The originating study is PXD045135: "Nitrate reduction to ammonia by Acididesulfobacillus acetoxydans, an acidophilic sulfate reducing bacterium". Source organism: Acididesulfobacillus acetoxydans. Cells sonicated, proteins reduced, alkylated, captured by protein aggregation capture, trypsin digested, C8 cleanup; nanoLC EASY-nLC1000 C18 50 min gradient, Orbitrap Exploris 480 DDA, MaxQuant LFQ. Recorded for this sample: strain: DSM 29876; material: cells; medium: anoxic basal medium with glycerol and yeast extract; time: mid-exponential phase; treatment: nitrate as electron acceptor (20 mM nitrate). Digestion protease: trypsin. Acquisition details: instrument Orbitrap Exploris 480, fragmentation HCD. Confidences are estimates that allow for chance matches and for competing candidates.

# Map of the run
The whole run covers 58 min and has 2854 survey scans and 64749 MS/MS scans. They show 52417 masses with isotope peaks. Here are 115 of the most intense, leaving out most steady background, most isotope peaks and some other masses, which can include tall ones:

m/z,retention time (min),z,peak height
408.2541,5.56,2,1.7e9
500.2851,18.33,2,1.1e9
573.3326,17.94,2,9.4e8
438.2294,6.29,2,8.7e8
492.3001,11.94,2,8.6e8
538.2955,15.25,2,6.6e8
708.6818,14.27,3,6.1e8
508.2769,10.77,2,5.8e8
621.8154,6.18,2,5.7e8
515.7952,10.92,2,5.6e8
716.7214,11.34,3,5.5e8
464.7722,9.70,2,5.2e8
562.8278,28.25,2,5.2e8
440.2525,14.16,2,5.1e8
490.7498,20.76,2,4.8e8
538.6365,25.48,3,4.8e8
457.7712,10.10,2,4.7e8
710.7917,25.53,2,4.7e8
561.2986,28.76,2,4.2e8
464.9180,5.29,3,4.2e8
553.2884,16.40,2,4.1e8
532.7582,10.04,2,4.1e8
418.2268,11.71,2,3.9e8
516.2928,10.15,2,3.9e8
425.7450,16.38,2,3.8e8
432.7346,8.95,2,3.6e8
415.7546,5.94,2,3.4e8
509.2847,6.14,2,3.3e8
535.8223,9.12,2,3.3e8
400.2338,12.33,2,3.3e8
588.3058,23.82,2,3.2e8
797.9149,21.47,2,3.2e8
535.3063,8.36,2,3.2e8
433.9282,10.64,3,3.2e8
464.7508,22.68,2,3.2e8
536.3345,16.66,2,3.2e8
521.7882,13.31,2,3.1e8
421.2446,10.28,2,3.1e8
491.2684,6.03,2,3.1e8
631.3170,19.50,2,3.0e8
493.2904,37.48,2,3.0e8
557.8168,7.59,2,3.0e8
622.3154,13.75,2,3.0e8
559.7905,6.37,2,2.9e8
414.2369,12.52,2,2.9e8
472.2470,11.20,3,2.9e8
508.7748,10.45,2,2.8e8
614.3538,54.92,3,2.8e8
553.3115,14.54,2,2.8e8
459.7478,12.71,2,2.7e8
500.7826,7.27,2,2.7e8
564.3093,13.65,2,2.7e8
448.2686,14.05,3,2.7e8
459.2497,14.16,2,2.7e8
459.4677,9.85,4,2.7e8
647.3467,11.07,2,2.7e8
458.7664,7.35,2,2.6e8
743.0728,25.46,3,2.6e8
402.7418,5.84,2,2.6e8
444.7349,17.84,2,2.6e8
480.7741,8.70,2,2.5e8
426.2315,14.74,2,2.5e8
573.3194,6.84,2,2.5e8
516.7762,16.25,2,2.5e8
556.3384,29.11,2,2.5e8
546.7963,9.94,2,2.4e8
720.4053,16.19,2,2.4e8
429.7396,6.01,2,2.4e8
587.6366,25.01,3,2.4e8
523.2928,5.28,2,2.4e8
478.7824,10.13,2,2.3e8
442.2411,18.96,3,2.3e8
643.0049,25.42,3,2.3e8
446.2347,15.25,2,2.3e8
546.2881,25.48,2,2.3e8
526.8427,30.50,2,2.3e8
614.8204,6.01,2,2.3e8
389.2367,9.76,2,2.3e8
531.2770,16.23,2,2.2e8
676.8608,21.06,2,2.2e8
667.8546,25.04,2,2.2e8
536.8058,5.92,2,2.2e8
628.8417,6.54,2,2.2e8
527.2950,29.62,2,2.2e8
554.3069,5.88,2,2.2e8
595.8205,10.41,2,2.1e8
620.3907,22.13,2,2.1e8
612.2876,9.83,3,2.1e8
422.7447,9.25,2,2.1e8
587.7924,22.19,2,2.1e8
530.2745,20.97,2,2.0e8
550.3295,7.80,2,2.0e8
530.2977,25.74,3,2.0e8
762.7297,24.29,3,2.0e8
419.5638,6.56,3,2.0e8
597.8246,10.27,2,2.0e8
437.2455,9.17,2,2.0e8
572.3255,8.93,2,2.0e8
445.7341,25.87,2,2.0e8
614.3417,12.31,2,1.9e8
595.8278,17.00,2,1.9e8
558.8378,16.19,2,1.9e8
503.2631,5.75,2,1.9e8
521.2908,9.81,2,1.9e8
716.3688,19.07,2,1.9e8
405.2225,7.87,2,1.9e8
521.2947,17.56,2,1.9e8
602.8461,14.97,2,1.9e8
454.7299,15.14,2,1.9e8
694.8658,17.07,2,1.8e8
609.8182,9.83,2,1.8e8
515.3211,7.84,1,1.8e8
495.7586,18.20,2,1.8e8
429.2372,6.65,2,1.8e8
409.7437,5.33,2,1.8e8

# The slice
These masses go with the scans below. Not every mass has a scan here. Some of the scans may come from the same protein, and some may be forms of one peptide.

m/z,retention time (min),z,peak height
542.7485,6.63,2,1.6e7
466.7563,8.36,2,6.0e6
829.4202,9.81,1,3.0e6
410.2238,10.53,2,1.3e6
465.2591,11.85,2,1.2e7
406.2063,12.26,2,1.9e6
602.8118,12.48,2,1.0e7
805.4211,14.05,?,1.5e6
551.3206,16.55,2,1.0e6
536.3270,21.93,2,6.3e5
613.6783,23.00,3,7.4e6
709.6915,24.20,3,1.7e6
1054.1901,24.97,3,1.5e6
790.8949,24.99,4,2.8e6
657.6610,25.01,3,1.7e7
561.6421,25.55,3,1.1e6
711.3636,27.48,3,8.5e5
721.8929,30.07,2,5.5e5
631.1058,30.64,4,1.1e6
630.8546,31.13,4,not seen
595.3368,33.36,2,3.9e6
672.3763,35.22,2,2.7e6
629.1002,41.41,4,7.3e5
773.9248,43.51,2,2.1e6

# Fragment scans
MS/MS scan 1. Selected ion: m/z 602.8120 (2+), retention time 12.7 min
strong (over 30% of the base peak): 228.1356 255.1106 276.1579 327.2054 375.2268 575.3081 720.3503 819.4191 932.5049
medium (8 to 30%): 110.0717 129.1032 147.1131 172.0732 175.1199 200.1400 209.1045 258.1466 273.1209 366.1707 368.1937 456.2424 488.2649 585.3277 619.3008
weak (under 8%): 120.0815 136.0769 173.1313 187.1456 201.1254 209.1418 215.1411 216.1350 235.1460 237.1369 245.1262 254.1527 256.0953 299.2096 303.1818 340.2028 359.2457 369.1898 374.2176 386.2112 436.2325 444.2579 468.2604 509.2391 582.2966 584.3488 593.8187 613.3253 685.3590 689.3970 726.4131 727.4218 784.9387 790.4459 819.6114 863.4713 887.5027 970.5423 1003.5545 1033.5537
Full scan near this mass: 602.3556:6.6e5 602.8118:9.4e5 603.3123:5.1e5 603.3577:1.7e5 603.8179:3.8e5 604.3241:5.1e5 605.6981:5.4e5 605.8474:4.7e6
What each peak is: 175.1199 [y(1) +R], 303.1818 [y(2) +Q], 374.2176 [y(3) +A], 488.2649 [y(4) +N], 619.3008 [y(5) +M], 720.3503 [y(6) +T], 819.4191 [y(7) +V], 932.5049 [y(8) +I], 1033.5537 [y(9) +T], 172.0732 [b(2) +NG], 273.1209 [b(3) +T], 255.1106 [b(3)-H2O], 256.0953 [b(3)-NH3], 368.1937 [b(4)-H2O], 245.1262 [a(3)], 173.1313 [internal VT-CO], 187.1456 [internal TI-CO], 201.1254 [internal VT], 215.1411 [internal TI]
Rank 1: NGTIVTMNAQR (prob. 0.99)

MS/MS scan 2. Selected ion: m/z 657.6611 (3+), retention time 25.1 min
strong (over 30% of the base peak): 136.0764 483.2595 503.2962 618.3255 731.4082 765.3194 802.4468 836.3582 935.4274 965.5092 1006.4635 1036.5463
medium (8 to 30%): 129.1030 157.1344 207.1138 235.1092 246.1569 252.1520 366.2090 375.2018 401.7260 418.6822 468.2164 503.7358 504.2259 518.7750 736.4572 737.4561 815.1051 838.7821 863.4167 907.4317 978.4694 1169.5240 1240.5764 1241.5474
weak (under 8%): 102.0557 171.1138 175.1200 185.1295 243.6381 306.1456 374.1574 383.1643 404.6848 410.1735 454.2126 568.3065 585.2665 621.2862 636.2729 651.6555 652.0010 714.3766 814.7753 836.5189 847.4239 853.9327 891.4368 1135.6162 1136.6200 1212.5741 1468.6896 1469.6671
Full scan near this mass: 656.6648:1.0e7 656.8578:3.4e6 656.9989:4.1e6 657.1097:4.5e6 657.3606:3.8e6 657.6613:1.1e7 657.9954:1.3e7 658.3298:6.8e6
What each peak is: 175.1200 [y(1) +R], 246.1569 [y(2) +A], 375.2018 [y(3) +E], 503.2962 [y(4) +K], 252.1520 [y(4)++], 618.3255 [y(5) +D], 731.4082 [y(6) +I], 366.2090 [y(6)++], 802.4468 [y(7) +A], 401.7260 [y(7)++], 965.5092 [y(8) +Y], 483.2595 [y(8)++], 1036.5463 [y(9) +A], 518.7750 [y(9)++], 1135.6162 [y(10) +V], 568.3065 [y(10)++], 636.2729 [b(5)], 765.3194 [b(6) +E], 383.1643 [b(6)++], 836.3582 [b(7) +A], 418.6822 [b(7)++], 935.4274 [b(8) +V], 468.2164 [b(8)++], 1006.4635 [b(9) +A], 503.7358 [b(9)++], 1169.5240 [b(10) +Y], 585.2665 [b(10)++], 1240.5764 [b(11) +A], 1468.6896 [b(13) +ID], 863.4167 [b(15)++ +KE], 243.6381 [y(4)-NH3++], 714.3766 [y(6)-NH3], 374.1574 [b(6)-H2O++], 410.1735 [b(7)-NH3++], 907.4317 [a(8)], 978.4694 [a(9)], 1212.5741 [a(11)], 651.6555 [precursor-H2O+++], 157.1344 [internal AI-CO], 171.1138 [internal AV], 185.1295 [internal AI], 207.1138 [internal AY-CO], 235.1092 [internal AY], 306.1456 [internal AYA], 102.0557 [imm. E], 136.0764 [imm. Y], 1136.6200 [y(10) M+1]
Rank 1: DRNYSEAVAYAIDKEAR (prob. 0.99)

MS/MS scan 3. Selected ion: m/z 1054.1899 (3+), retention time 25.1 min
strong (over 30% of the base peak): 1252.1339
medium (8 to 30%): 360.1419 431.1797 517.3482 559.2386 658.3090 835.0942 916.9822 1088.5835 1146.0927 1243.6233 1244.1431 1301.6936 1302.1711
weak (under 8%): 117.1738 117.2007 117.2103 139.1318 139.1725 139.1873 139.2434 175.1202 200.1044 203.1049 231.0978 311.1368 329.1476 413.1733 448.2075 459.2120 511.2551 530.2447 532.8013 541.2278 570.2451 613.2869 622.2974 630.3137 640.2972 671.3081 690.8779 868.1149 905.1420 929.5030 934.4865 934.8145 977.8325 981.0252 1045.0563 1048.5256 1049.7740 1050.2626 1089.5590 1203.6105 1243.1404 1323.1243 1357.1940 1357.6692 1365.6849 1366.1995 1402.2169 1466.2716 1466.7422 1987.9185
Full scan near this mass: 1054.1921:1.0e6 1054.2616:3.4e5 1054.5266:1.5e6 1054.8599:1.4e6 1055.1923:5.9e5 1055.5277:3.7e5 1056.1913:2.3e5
What each peak is: 175.1202 [y(1) +R], 517.3482 [y(4) +KLT], 532.8013 [y(8)++], 916.9822 [y(15)++], 981.0252 [y(16)++ +K], 1045.0563 [y(18)++ +GA], 1088.5835 [y(19)++ +S], 1146.0927 [y(20)++ +D], 1203.6105 [y(21)++ +D], 1252.1339 [y(22)++ +P], 1365.6849 [y(24)++ +QV], 231.0978 [b(2) +TE], 360.1419 [b(3) +E], 431.1797 [b(4) +A], 559.2386 [b(5) +Q], 658.3090 [b(6) +V], 1243.1404 [y(22)-H2O++], 1243.6233 [y(22)-NH3++], 1357.1940 [y(24)-NH3++], 413.1733 [b(4)-H2O], 541.2278 [b(5)-H2O], 640.2972 [b(6)-H2O], 203.1049 [a(2)], 630.3137 [a(6)], 1048.5256 [precursor-NH3+++], 200.1044 [internal AQ], 311.1368 [internal EAQ-H2O], 329.1476 [internal EAQ]
Rank 1: TEEAQVPDDSGAKPENLSLDREFDKLTR (prob. 0.99)

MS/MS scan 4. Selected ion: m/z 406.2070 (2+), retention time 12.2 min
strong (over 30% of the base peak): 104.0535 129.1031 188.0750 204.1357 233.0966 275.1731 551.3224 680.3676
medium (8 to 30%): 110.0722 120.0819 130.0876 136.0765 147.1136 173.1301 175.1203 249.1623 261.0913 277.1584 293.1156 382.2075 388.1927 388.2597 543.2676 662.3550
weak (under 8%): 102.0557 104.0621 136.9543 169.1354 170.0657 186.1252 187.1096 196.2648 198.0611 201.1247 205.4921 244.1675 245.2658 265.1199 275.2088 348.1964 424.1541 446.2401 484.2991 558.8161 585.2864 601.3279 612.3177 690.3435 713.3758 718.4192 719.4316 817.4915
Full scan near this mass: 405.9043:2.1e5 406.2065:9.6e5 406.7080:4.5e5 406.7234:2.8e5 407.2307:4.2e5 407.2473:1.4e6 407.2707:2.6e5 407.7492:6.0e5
What each peak is: 147.1136 [y(1) +K], 204.1357 [y(2) +G], 275.1731 [y(3) +A], 388.2597 [y(4) +L], 551.3224 [y(5) +Y], 680.3676 [y(6) +E], 261.0913 [b(2) +ME], 424.1541 [b(3) +Y], 129.1031 [y(1)-H2O], 130.0876 [y(1)-NH3], 186.1252 [y(2)-H2O], 187.1096 [y(2)-NH3], 662.3550 [y(6)-H2O], 233.0966 [a(2)], 249.1623 [internal YL-CO], 265.1199 [internal EY-CO], 277.1584 [internal YL], 293.1156 [internal EY], 348.1964 [internal YLA], 102.0557 [imm. E], 104.0535 [imm. M], 136.0765 [imm. Y]
Rank 1: MEYLAGK (prob. 0.99)

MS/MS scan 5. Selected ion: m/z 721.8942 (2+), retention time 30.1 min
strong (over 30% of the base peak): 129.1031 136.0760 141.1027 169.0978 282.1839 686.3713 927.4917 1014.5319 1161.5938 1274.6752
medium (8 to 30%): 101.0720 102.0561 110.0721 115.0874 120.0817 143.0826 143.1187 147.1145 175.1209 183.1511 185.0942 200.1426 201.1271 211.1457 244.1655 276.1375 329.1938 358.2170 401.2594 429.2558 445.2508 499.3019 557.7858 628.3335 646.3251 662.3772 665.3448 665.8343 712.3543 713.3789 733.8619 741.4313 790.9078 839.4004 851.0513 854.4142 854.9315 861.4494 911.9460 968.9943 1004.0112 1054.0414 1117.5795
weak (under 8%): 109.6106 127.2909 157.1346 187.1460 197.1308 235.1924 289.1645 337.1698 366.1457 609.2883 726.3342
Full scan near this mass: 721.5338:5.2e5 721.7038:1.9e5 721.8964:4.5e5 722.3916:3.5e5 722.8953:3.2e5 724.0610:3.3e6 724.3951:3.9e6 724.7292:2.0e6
What each peak is: 175.1209 [y(1) +R], 329.1938 [y(3) +GP], 499.3019 [y(5) +GI], 628.3335 [y(6) +E], 741.4313 [y(7) +I], 927.4917 [y(9) +GE], 1014.5319 [y(10) +S], 1161.5938 [y(11) +F], 1274.6752 [y(12) +L], 686.3713 [y(13)++ +P], 169.0978 [b(2) +AP], 282.1839 [b(3) +L], 429.2558 [b(4) +F], 141.1027 [a(2)], 401.2594 [a(4)], 713.3789 [precursor-NH3++], 183.1511 [internal PL-CO], 211.1457 [internal PL], 358.2170 [internal PLF], 445.2508 [internal PLFS], 102.0561 [imm. E], 120.0817 [imm. F]
Rank 1: APLFSGEIEGIGPR (prob. 0.99)

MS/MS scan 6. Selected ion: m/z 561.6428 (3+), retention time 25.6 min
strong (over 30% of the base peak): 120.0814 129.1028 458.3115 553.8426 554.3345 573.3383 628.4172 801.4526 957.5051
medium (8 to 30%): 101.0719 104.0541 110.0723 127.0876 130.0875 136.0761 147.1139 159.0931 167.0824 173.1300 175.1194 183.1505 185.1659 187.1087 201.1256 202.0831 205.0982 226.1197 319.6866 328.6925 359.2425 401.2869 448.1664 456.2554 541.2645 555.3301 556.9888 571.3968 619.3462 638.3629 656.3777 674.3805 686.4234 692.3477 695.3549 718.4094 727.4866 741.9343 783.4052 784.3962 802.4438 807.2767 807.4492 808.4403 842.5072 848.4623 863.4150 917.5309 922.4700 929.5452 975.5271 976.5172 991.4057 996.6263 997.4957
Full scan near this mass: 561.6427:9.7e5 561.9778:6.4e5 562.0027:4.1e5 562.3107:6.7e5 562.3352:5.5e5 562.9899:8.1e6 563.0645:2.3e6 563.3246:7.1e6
What each peak is: 175.1194 [y(1) +R], 359.2425 [y(3) +LA], 458.3115 [y(4) +V], 573.3383 [y(5) +D], 686.4234 [y(6) +L], 801.4526 [y(7) +D], 783.4052 [b(7)], 997.4957 [b(9) +VD], 555.3301 [y(5)-H2O], 226.1197 [b(2)-NH3], 541.2645 [internal PLSQD], 101.0719 [imm. Q]
Rank 1: NKPLSQDVDLDVLAR (prob. 0.99)

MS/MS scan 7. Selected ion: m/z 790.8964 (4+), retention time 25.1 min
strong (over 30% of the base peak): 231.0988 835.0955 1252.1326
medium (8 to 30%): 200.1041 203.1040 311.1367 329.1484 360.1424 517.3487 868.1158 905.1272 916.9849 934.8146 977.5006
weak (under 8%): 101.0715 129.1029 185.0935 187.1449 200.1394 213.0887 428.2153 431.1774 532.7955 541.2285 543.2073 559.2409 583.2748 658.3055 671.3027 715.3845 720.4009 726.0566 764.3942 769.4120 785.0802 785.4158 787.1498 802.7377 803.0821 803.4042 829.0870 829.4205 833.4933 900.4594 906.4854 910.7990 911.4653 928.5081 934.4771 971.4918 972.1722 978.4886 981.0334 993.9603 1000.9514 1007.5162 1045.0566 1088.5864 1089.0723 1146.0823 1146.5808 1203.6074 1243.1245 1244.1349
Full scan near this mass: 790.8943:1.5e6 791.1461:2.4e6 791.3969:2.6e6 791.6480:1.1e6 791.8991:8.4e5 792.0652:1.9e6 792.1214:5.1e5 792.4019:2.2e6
Same neutral mass as scan 3, in a different charge state and at about the same time. The peaks in common include scan 3's y(8)++, y(15)++, y(16)++, y(18)++, y(19)++, y(20)++, y(21)++ and y(22)++.
What each peak is: 517.3487 [y(4)], 532.7955 [y(8)++], 916.9849 [y(15)++], 981.0334 [y(16)++ +K], 1045.0566 [y(18)++ +GA], 1088.5864 [y(19)++ +S], 726.0566 [y(19)+++], 1146.0823 [y(20)++ +D], 764.3942 [y(20)+++], 1203.6074 [y(21)++ +D], 802.7377 [y(21)+++], 1252.1326 [y(22)++ +P], 835.0955 [y(22)+++], 868.1158 [y(23)+++ +V], 910.7990 [y(24)+++ +Q], 934.4771 [y(25)+++ +A], 977.5006 [y(26)+++ +E], 231.0988 [b(2) +TE], 360.1424 [b(3) +E], 431.1774 [b(4) +A], 559.2409 [b(5) +Q], 658.3055 [b(6) +V], 1243.1245 [y(22)-H2O++], 213.0887 [b(2)-H2O], 541.2285 [b(5)-H2O], 203.1040 [a(2)], 200.1041 [internal AQ], 200.1394 [internal AK], 311.1367 [internal EAQ-H2O], 329.1484 [internal EAQ], 428.2153 [internal EAQV], 543.2073 [internal PDDSGA], 101.0715 [imm. Q], 934.8146 [y(25)+++ M+1], 1146.5808 [y(20)++ M+1]
Rank 1: TEEAQVPDDSGAKPENLSLDREFDKLTR (prob. 0.90)

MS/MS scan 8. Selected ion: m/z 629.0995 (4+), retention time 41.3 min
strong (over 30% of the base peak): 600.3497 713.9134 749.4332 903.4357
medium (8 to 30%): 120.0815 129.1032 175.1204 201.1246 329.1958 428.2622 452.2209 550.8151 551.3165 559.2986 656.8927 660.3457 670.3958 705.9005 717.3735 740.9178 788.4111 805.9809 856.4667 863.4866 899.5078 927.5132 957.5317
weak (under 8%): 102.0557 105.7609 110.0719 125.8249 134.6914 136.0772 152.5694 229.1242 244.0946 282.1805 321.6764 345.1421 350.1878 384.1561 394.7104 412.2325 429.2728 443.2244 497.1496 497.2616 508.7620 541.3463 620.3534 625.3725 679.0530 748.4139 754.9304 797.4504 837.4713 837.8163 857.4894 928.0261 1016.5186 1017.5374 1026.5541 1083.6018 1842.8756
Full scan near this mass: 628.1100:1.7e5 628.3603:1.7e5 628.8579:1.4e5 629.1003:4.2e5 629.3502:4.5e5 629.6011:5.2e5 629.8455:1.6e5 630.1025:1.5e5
What each peak is: 175.1204 [y(1) +R], 429.2728 [y(8)++], 550.8151 [y(10)++ +NE], 600.3497 [y(11)++ +V], 656.8927 [y(12)++ +L], 713.9134 [y(13)++ +N], 749.4332 [y(14)++ +A], 805.9809 [y(15)++ +L], 863.4866 [y(16)++ +D], 927.5132 [y(18)++ +GA], 412.2325 [b(4)], 559.2986 [b(5) +F], 660.3457 [b(6) +T], 717.3735 [b(7) +G], 788.4111 [b(8) +A], 394.7104 [b(8)++], 903.4357 [b(9) +D], 452.2209 [b(9)++], 1016.5186 [b(10) +L], 508.7620 [b(10)++], 1083.6018 [y(10)-NH3], 740.9178 [y(14)-NH3++], 797.4504 [y(15)-NH3++], 321.6764 [b(6)-H2O++], 350.1878 [b(7)-H2O++], 443.2244 [b(9)-H2O++], 201.1246 [internal LS], 244.0946 [internal NE], 345.1421 [internal TGAD], 428.2622 [internal LSAR], 102.0557 [imm. E], 120.0815 [imm. F], 551.3165 [y(10)++ M+1]
Rank 1: RTPGFTGADLANLVNEAALLSARR (prob. 0.99)

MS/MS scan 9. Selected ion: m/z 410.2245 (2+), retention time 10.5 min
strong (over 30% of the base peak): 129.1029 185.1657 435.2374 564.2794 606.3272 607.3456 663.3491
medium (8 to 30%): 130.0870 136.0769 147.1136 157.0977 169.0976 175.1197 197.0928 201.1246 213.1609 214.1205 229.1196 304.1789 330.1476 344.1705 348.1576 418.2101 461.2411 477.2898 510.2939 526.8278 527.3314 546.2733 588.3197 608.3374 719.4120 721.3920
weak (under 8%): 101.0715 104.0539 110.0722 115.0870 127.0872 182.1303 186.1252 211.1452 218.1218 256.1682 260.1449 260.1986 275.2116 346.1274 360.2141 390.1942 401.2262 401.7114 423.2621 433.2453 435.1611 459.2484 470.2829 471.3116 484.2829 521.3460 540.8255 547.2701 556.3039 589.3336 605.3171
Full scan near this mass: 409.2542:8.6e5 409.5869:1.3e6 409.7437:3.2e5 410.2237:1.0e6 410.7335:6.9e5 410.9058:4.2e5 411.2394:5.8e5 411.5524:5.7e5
What each peak is: 175.1197 [y(1) +R], 435.2374 [y(3) +PY], 564.2794 [y(4) +E], 663.3491 [y(5) +V], 157.0977 [b(2) +GV], 256.1682 [b(3) +V], 418.2101 [y(3)-NH3], 546.2733 [y(4)-H2O], 129.1029 [a(2)], 401.7114 [precursor-NH3++], 201.1246 [internal VE-CO], 229.1196 [internal VE], 136.0769 [imm. Y]
Rank 1: GVVEPYR (prob. 0.98)

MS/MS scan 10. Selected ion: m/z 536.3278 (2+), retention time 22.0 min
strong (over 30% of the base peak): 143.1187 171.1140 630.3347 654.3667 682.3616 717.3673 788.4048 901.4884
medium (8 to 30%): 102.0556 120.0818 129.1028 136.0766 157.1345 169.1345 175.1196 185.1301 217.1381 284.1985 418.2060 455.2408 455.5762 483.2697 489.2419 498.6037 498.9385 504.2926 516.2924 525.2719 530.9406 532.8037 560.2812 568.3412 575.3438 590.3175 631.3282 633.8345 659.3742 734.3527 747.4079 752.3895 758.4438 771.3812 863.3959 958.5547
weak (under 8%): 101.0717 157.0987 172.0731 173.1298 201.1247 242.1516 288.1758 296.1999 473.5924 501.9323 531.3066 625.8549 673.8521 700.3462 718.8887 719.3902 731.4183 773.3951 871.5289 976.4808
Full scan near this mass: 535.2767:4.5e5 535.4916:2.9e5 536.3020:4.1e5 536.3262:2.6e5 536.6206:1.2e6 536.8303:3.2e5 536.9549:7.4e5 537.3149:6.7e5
What each peak is: 659.3742 [y(6)], 758.4438 [y(7) +V], 871.5289 [y(8) +L], 958.5547 [y(9) +S], 201.1247 [b(2) +LS], 129.1028 [y(1)-H2O], 296.1999 [b(3)-H2O], 173.1298 [a(2)], 101.0717 [imm. Q], 102.0556 [imm. E]
Rank 1: LSLVQGVVEK (prob. 0.90)
Probable second peptide in the scan: TREFAEELAAAGADR (3+, m/z 536.27): 175.1196 [y(1)], 418.2060 [y(4)], 489.2419 [y(5)], 560.2812 [y(6)], 734.3527 [b(6)], 863.3959 [b(7)], 976.4808 [b(8)]

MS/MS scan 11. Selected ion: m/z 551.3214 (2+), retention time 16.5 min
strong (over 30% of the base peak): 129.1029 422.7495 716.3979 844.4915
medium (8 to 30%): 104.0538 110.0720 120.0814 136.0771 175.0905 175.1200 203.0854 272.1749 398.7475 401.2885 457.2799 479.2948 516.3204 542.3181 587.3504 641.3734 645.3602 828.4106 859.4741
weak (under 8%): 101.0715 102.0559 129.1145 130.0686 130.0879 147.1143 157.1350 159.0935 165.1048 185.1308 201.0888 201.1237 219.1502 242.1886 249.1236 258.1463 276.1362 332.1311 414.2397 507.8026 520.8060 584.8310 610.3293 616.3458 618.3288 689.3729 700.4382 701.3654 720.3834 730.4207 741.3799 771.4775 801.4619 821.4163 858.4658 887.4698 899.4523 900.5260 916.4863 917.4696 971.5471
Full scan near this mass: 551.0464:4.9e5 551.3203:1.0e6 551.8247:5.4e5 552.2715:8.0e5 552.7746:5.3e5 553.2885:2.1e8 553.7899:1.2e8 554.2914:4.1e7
What each peak is: 175.1200 [y(1) +R], 401.2885 [y(3) +LI], 516.3204 [y(4) +D], 645.3602 [y(5) +E], 716.3979 [y(6) +A], 844.4915 [y(7) +K], 422.7495 [y(7)++], 479.2948 [y(8)++ +I], 507.8026 [y(9)++ +G], 258.1463 [b(3) +SGI], 457.2799 [b(5) +KA], 414.2397 [y(7)-NH3++], 542.3181 [precursor-H2O++], 102.0559 [imm. E], 129.1145 [imm. R]
Rank 1: SGIKAEDLIR (prob. 0.99)
Probable second peptide in the scan: MAEAIAAGIQK (2+, m/z 551.80): 147.1143 [y(1)], 203.0854 [b(2)], 332.1311 [b(3)], 587.3504 [y(6)], 700.4382 [y(7)], 771.4775 [y(8)], 900.5260 [y(9)]

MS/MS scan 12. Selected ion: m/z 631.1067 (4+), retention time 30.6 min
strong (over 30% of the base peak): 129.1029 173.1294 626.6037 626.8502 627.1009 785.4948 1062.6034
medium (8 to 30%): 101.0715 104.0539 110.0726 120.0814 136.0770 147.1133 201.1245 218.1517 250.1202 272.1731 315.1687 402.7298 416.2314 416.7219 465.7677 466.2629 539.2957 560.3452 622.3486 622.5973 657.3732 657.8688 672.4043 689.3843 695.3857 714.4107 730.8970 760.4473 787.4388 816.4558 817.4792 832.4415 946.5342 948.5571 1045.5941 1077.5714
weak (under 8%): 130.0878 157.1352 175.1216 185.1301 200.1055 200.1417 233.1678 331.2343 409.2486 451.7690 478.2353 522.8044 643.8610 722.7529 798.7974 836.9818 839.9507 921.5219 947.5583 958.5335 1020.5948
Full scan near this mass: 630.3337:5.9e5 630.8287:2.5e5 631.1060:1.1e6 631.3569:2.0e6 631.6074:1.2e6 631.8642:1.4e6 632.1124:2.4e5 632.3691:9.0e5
What each peak is: 147.1133 [y(1) +K], 218.1517 [y(2) +A], 560.3452 [y(5) +TLQ], 689.3843 [y(6) +E], 817.4792 [y(7) +K], 409.2486 [y(7)++], 946.5342 [y(8) +E], 1077.5714 [y(9) +M], 539.2957 [y(9)++], 695.3857 [y(12)++ +QAL], 730.8970 [y(13)++ +A], 787.4388 [y(14)++ +I], 836.9818 [y(15)++ +V], 722.7529 [y(19)+++], 760.4473 [y(20)+++ +L], 129.1029 [y(1)-H2O], 130.0878 [y(1)-NH3], 200.1417 [y(2)-H2O], 201.1245 [y(2)-NH3], 832.4415 [b(7)-NH3], 416.2314 [b(7)-H2O++], 416.7219 [b(7)-NH3++], 465.7677 [b(8)-H2O++], 466.2629 [b(8)-NH3++], 522.8044 [b(9)-NH3++], 622.3486 [b(11)-NH3++], 657.3732 [b(12)-H2O++], 657.8688 [b(12)-NH3++], 714.4107 [b(13)-NH3++], 101.0715 [a(1)], 626.6037 [precursor-H2O++++], 626.8502 [precursor-NH3++++], 157.1352 [internal IA-CO], 185.1301 [internal IA], 200.1055 [internal AQ], 104.0539 [imm. M], 110.0726 [imm. H], 627.1009 [precursor-NH3++++ M+1]
Rank 1: QNLDKLHVIAQALMEKETLQAK (prob. 0.99)

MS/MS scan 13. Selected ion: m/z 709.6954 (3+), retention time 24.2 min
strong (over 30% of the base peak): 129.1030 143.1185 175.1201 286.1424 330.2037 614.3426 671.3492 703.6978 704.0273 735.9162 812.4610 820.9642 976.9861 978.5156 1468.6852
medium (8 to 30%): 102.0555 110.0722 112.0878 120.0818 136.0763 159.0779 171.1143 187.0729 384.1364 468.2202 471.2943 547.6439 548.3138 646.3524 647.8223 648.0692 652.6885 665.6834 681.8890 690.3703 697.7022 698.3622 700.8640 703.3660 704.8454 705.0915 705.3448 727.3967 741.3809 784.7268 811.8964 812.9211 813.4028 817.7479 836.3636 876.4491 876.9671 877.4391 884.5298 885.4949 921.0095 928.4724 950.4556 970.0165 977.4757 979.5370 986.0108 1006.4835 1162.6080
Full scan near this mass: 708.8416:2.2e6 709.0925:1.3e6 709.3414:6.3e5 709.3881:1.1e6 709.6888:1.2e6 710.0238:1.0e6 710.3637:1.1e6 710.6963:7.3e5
Against scan 2, the neutral mass is about 156.10 Da heavier. The peaks in common include scan 2's b(7), b(8)++, b(9), b(13) and y(1). Moved by the same mass, divided by the ion's charge: scan 2's y(4)++ to 330.2037 (y(5)++ here).
What each peak is: 175.1201 [y(1) +R], 330.2037 [y(5)++], 681.8890 [y(12)++], 928.4724 [y(16)++], 836.3636 [b(7)], 468.2202 [b(8)++ +V], 1006.4835 [b(9) +A], 1468.6852 [b(13)], 976.9861 [b(17)++], 703.6978 [precursor-H2O+++], 704.0273 [precursor-NH3+++], 102.0555 [imm. E], 112.0878 [imm. R-NH3], 136.0763 [imm. Y]
Rank 1: DRNYSEAVAYAIDKEARR (prob. 0.90)

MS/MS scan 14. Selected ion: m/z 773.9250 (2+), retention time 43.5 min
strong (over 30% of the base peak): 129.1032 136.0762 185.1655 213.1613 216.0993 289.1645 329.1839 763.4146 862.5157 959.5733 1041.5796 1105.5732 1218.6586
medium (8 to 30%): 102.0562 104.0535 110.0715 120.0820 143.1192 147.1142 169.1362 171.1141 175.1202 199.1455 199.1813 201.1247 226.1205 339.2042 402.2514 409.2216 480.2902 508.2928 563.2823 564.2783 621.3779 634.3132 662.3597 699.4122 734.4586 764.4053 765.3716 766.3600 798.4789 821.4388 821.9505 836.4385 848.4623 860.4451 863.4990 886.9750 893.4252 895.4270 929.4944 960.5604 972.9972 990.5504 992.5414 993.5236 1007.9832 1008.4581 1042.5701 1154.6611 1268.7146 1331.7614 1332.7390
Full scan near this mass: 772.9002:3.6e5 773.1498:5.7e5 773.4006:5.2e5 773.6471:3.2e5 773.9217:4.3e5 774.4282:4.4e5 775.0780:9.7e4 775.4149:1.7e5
What each peak is: 175.1202 [y(1) +R], 289.1645 [y(3) +GG], 402.2514 [y(4) +L], 662.3597 [y(6) +M[Oxidation]L], 763.4146 [y(7) +T], 990.5504 [y(9) +QV], 1105.5732 [y(10) +D], 1218.6586 [y(11) +L], 1331.7614 [y(12) +L], 216.0993 [b(2) +SQ], 329.1839 [b(3) +L], 1041.5796 [y(10)-CH4SO], 1154.6611 [y(11)-CH4SO], 104.0535 [imm. M]
Rank 1: SQLLDQVTM[Oxidation]LLGGR (prob. 0.99)

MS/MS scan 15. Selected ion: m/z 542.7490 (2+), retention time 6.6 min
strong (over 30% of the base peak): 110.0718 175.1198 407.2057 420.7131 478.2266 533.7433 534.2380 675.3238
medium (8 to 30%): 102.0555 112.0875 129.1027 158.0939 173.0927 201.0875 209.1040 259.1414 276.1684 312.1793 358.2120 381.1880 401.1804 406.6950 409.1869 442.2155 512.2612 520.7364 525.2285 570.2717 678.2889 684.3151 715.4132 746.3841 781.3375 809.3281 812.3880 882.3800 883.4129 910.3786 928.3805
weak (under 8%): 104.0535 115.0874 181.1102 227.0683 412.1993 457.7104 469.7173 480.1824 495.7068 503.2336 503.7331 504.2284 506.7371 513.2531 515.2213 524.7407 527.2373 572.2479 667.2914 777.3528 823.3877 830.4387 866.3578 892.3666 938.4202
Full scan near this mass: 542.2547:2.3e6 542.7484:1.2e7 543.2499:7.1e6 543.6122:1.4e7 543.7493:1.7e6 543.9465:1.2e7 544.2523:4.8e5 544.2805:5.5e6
What each peak is: 175.1198 [y(1) +R], 276.1684 [y(2) +T], 407.2057 [y(3) +M], 570.2717 [y(4) +Y], 684.3151 [y(5) +N], 420.7131 [y(6)++ +R], 478.2266 [y(7)++ +D], 401.1804 [b(3) +EDR], 515.2213 [b(4) +N], 678.2889 [b(5) +Y], 809.3281 [b(6) +M], 910.3786 [b(7) +T], 158.0939 [y(1)-NH3], 259.1414 [y(2)-NH3], 667.2914 [y(5)-NH3], 823.3877 [y(6)-NH3], 412.1993 [y(6)-NH3++], 938.4202 [y(7)-NH3], 469.7173 [y(7)-NH3++], 227.0683 [b(2)-H2O], 892.3666 [b(7)-H2O], 102.0555 [a(1)], 781.3375 [a(6)], 882.3800 [a(7)], 533.7433 [precursor-H2O++], 534.2380 [precursor-NH3++], 104.0535 [imm. M], 112.0875 [imm. R-NH3]
Rank 1: EDRNYMTR (prob. 0.99)

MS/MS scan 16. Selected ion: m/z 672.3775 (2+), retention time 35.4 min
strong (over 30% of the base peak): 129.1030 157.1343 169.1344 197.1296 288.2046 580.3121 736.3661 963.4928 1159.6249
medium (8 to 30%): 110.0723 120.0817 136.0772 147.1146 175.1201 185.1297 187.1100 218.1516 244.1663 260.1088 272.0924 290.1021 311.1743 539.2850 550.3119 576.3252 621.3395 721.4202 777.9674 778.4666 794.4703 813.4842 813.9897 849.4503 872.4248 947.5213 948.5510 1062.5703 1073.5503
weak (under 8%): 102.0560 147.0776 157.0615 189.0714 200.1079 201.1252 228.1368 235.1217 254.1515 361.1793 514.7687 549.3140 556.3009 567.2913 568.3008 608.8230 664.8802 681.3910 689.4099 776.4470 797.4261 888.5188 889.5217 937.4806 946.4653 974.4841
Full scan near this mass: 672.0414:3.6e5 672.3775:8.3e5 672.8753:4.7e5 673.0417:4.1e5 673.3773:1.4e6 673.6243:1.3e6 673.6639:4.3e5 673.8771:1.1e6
What each peak is: 175.1201 [y(1) +R], 288.2046 [y(2) +I], 621.3395 [y(5) +FAD], 736.3661 [y(6) +D], 849.4503 [y(7) +L], 963.4928 [y(8) +N], 1062.5703 [y(9) +V], 1159.6249 [y(10) +P], 580.3121 [y(10)++], 185.1297 [b(2) +AL], 946.4653 [y(8)-NH3], 157.1343 [a(2)], 169.1344 [internal PV-CO], 197.1296 [internal PV], 228.1368 [internal NL], 311.1743 [internal PVN], 539.2850 [internal PVNLD], 120.0817 [imm. F]
Rank 1: ALPVNLDFADIR (prob. 0.99)

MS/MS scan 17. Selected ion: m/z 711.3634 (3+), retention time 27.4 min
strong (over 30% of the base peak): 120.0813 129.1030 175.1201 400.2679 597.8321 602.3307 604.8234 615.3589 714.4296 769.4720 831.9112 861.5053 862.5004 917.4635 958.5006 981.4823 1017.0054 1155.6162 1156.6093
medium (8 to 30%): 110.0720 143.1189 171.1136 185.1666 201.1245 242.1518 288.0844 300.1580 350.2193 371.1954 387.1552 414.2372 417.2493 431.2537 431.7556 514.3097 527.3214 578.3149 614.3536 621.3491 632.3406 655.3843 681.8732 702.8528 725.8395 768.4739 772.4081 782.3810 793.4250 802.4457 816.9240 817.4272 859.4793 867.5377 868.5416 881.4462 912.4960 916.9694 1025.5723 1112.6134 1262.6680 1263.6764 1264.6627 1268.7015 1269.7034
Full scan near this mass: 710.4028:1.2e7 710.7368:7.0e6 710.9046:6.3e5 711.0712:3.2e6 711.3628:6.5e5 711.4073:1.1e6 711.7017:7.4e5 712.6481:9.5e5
What each peak is: 175.1201 [y(1) +R], 417.2493 [y(3) +LE], 725.8395 [y(13)++], 782.3810 [y(14)++ +L], 831.9112 [y(15)++ +V], 881.4462 [y(16)++ +V], 916.9694 [y(17)++ +A], 981.4823 [y(18)++ +E], 1017.0054 [y(19)++ +A], 171.1136 [b(2) +VA], 300.1580 [b(3) +E], 371.1954 [b(4) +A], 143.1189 [a(2)], 110.0720 [imm. H], 917.4635 [y(17)++ M+1]
Rank 1: VAEAVVLHEISTGASNDLER with a sodium ion in place of a proton (+21.982 Da) (unlocalised) (prob. 0.40)

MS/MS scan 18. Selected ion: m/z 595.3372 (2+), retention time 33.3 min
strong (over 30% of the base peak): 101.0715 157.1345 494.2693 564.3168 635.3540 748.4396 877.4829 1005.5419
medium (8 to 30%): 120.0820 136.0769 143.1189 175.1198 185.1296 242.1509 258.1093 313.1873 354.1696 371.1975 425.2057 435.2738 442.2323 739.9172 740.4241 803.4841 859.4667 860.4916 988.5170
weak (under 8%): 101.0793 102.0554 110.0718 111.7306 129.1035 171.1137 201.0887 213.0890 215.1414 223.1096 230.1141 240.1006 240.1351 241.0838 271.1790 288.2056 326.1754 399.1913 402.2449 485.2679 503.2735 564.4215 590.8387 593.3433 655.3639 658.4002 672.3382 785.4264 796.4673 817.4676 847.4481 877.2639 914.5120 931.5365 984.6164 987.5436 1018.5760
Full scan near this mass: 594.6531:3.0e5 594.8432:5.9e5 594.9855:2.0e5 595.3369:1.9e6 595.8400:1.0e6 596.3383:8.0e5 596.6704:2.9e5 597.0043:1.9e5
What each peak is: 175.1198 [y(1) +R], 288.2056 [y(2) +I], 435.2738 [y(3) +F], 564.3168 [y(4) +E], 635.3540 [y(5) +A], 748.4396 [y(6) +L], 877.4829 [y(7) +E], 1005.5419 [y(8) +Q], 503.2735 [y(8)++], 185.1296 [b(2) +AL], 313.1873 [b(3) +Q], 442.2323 [b(4) +E], 271.1790 [y(2)-NH3], 859.4667 [y(7)-H2O], 988.5170 [y(8)-NH3], 494.2693 [y(8)-H2O++], 425.2057 [b(4)-NH3], 157.1345 [a(2)], 201.0887 [internal AE], 230.1141 [internal QE-CO], 240.1006 [internal QE-H2O], 242.1509 [internal LQ], 258.1093 [internal QE], 371.1975 [internal LQE], 101.0715 [imm. Q], 102.0554 [imm. E], 120.0820 [imm. F]
Rank 1: ALQELAEFIR (prob. 0.99)

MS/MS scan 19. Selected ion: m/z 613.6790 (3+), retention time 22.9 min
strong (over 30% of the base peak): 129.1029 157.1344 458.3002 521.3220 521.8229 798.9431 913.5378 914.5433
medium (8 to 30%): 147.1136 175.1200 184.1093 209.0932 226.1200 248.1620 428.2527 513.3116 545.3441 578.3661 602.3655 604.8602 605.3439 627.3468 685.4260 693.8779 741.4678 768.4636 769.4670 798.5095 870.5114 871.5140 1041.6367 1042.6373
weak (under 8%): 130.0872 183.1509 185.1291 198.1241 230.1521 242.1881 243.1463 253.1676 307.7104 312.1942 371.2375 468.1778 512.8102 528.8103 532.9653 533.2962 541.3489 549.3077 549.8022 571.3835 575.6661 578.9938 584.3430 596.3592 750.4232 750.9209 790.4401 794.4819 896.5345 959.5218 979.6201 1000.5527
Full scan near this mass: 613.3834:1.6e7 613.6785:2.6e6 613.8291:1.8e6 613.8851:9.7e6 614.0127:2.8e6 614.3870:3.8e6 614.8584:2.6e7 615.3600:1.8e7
What each peak is: 175.1200 [y(1) +R], 307.7104 [y(5)++], 528.8103 [y(9)++], 693.8779 [y(12)++ +SQD], 750.4232 [y(13)++ +L], 798.9431 [y(14)++ +P], 532.9653 [y(14)+++], 575.6661 [y(15)+++ +K], 243.1463 [b(2) +NK], 226.1200 [b(2)-NH3], 533.2962 [y(14)+++ M+1], 750.9209 [y(13)++ M+1]
Rank 1: NKPLSQDVDLDVLARR (prob. 0.90)
Probable second peptide in the scan: ALKDLNLPLTK (2+, m/z 613.38): 147.1136 [y(1)], 185.1291 [b(2)], 248.1620 [y(2)], 428.2527 [b(4)], 458.3002 [y(4)], 571.3835 [y(5)], 685.4260 [y(6)], 768.4636 [b(7)], 798.5095 [y(7)], 913.5378 [y(8)], 1041.6367 [y(9)]

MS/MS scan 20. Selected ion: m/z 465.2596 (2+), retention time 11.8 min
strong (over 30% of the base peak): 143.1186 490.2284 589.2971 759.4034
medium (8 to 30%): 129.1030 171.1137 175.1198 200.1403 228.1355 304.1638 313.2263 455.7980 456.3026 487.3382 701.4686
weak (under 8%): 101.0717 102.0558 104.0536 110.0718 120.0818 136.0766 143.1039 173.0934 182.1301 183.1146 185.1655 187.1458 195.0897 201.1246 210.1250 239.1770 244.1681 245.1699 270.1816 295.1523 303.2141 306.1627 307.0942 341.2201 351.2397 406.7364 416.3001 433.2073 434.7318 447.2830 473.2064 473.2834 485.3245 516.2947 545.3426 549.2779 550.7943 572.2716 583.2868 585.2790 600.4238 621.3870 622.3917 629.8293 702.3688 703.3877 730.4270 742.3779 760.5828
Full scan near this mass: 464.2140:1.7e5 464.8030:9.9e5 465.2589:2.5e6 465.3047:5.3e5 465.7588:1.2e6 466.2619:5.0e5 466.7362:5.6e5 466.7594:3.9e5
What each peak is: 175.1198 [y(1) +R], 304.1638 [y(2) +E], 433.2073 [y(3) +E], 490.2284 [y(4) +G], 589.2971 [y(5) +V], 295.1523 [y(5)++], 759.4034 [y(7) +GL], 171.1137 [b(2) +AV], 228.1355 [b(3) +G], 341.2201 [b(4) +L], 473.2064 [y(4)-NH3], 572.2716 [y(5)-NH3], 742.3779 [y(7)-NH3], 210.1250 [b(3)-H2O], 143.1186 [a(2)], 200.1403 [a(3)], 313.2263 [a(4)], 270.1816 [internal VGL], 102.0558 [imm. E]
Rank 1: AVGLVGEER (prob. 0.99)
Probable second peptide in the scan: QVTLAIKR (2+, m/z 464.80): 303.2141 [y(2)], 416.3001 [y(3)], 487.3382 [y(4)], 600.4238 [y(5)], 701.4686 [y(6)]

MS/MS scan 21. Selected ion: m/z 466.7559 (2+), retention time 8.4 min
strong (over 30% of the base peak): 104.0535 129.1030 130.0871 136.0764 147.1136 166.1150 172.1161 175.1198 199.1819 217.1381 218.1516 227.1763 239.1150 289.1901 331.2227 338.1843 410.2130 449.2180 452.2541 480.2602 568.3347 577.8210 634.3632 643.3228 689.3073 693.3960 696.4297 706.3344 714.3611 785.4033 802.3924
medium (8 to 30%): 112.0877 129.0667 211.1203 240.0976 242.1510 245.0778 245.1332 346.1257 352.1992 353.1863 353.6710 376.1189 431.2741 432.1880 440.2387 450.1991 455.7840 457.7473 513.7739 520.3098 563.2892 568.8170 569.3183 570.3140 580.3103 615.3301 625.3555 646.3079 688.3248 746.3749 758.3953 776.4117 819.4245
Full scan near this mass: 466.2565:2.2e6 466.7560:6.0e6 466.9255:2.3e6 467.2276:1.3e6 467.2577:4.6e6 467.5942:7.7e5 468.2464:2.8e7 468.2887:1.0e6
What each peak is: 175.1198 [y(1) +R], 331.2227 [y(2) +R], 706.3344 [y(5) +MED], 353.6710 [y(5)++], 819.4245 [y(6) +L], 410.2130 [y(6)++], 227.1763 [b(2) +IL], 758.3953 [b(6)], 688.3248 [y(5)-H2O], 689.3073 [y(5)-NH3], 802.3924 [y(6)-NH3], 199.1819 [a(2)], 457.7473 [precursor-H2O++], 376.1189 [internal MED], 104.0535 [imm. M], 112.0877 [imm. R-NH3]
Rank 1: ILMEDRR (prob. 0.90)

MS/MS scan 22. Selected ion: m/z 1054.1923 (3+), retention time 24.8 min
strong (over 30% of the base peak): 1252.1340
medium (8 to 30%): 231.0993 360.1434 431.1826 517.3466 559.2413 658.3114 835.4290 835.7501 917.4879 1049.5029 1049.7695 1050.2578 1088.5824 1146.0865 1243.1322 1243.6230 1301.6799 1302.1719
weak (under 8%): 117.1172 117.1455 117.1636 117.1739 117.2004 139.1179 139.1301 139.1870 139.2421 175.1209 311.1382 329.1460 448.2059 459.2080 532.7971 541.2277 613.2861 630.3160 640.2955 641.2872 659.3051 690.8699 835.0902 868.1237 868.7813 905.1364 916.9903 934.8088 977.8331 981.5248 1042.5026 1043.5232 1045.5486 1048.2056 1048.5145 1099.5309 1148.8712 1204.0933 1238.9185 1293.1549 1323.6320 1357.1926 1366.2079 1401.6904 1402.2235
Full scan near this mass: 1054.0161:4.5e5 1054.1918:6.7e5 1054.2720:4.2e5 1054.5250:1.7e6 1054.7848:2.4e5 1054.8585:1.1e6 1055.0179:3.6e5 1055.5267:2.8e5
The same neutral mass as scan 7, at another charge and at about the same time. The peaks in common include that scan's b(5), b(6), y(4), y(8)++, y(15)++, y(19)++, y(20)++ and y(22)++.
What each peak is: 175.1209 [y(1) +R], 517.3466 [y(4) +KLT], 532.7971 [y(8)++], 916.9903 [y(15)++], 1088.5824 [y(19)++], 1146.0865 [y(20)++ +D], 1252.1340 [y(22)++ +PD], 1301.6799 [y(23)++ +V], 231.0993 [b(2) +TE], 360.1434 [b(3) +E], 431.1826 [b(4) +A], 559.2413 [b(5) +Q], 658.3114 [b(6) +V], 1243.1322 [y(22)-H2O++], 1243.6230 [y(22)-NH3++], 1293.1549 [y(23)-NH3++], 1357.1926 [y(24)-NH3++], 541.2277 [b(5)-H2O], 640.2955 [b(6)-H2O], 641.2872 [b(6)-NH3], 630.3160 [a(6)], 1048.2056 [precursor-H2O+++], 1048.5145 [precursor-NH3+++], 311.1382 [internal EAQ-H2O], 329.1460 [internal EAQ], 917.4879 [y(15)++ M+1], 1302.1719 [y(23)++ M+1]
Rank 1: TEEAQVPDDSGAKPENLSLDREFDKLTR (prob. 0.90)

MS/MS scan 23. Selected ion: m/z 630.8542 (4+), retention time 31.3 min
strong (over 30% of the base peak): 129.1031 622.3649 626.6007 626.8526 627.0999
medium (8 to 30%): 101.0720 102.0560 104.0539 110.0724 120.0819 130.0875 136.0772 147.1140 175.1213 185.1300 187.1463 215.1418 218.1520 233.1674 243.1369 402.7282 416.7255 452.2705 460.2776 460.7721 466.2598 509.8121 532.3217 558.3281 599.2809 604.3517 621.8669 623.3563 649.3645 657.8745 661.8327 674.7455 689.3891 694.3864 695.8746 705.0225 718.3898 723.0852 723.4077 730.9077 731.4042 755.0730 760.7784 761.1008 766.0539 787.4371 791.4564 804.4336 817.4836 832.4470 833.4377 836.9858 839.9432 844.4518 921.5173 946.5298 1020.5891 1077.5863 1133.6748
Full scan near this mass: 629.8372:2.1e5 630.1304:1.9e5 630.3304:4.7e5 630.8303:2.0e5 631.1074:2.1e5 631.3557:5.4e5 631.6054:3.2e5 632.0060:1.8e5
Compared with scan 12, this peptide measures about 1.01 Da lighter. Recurring here: that scan's y(1), y(2), y(6), y(7) and y(8).
What each peak is: 147.1140 [y(1) +K], 218.1520 [y(2) +A], 689.3891 [y(6)], 817.4836 [y(7) +K], 946.5298 [y(8) +E], 832.4470 [b(7)], 416.7255 [b(7)++], 466.2598 [b(8)++ +V], 558.3281 [b(10)++ +IA], 657.8745 [b(12)++ +QA], 129.1031 [y(1)-H2O], 130.0875 [y(1)-NH3], 694.3864 [y(12)-H2O++], 649.3645 [b(12)-NH3++], 626.6007 [precursor-NH3++++], 101.0720 [imm. Q], 102.0560 [imm. E], 104.0539 [imm. M], 110.0724 [imm. H], 626.8526 [precursor-NH3++++ M+1], 627.0999 [precursor-NH3++++ M+2]
Rank 1: [Gln->pyro-Glu]-QNLDKLHVIAQALM[Oxidation]EKETLQAK (prob. 0.90)

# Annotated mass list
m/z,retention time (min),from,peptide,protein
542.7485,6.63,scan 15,EDRNYMTR,ftsH
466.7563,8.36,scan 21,ILMEDRR,5-methylthioadenosine/S-adenosylhomocysteine deaminase (A0A8S0Y4I4)
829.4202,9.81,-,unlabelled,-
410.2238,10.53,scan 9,GVVEPYR,mnmG
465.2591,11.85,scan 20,AVGLVGEER,mnmG
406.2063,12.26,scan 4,MEYLAGK,mnmG
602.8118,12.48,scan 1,NGTIVTMNAQR,5-methylthioadenosine/S-adenosylhomocysteine deaminase (A0A8S0Y4I4)
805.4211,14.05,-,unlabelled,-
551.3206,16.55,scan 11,SGIKAEDLIR,mnmG
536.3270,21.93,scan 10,LSLVQGVVEK,mnmG
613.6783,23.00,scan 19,NKPLSQDVDLDVLARR,ftsH
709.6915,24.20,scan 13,DRNYSEAVAYAIDKEARR,ftsH
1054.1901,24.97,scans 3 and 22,TEEAQVPDDSGAKPENLSLDREFDKLTR,ftsH
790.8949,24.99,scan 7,TEEAQVPDDSGAKPENLSLDREFDKLTR,ftsH
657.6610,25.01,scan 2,DRNYSEAVAYAIDKEAR,ftsH
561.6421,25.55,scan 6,NKPLSQDVDLDVLAR,ftsH
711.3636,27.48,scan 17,"VAEAVVLHEISTGASNDLER plus a sodium ion in place of a proton (+21.982 Da), site not determined (only a guess)","ftsH, if the peptide is right"
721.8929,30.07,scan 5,APLFSGEIEGIGPR,mnmG
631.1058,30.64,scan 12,QNLDKLHVIAQALMEKETLQAK,ftsH
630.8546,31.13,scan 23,[Gln->pyro-Glu]-QNLDKLHVIAQALM[Oxidation]EKETLQAK,ftsH
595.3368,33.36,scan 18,ALQELAEFIR,Heptaprenyl diphosphate synthase component 2 (A0A8S0XBX5)
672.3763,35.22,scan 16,ALPVNLDFADIR,mnmG
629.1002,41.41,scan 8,RTPGFTGADLANLVNEAALLSARR,ftsH
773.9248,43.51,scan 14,SQLLDQVTM[Oxidation]LLGGR,ftsH

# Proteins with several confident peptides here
- Scans 1 and 21: 2 peptides of 5-methylthioadenosine/S-adenosylhomocysteine deaminase (DEACI_0277, A0A8S0Y4I4). These scans cover residues 7-17 and 410-416 of its 443 residues.
- Scans 2, 3, 6, 7, 8, 12, 13, 14, 15, 19, 22 and 23: 9 peptides of ATP-dependent zinc metalloprotease FtsH (ftsH, A0A8S0W6J9). These scans cover residues 342-380, 457-478, 537-554, 569-590 and 625-652 of its 658 residues. Scan 17 may belong here too.
- Scans 4, 5, 9, 10, 11, 16 and 20: 7 peptides of tRNA uridine 5-carboxymethylaminomethyl modification enzyme MnmG (mnmG, A0A8S0XAH6). These scans cover residues 1-7, 119-128, 268-281, 427-433, 460-468, 512-521 and 575-586 of its 637 residues.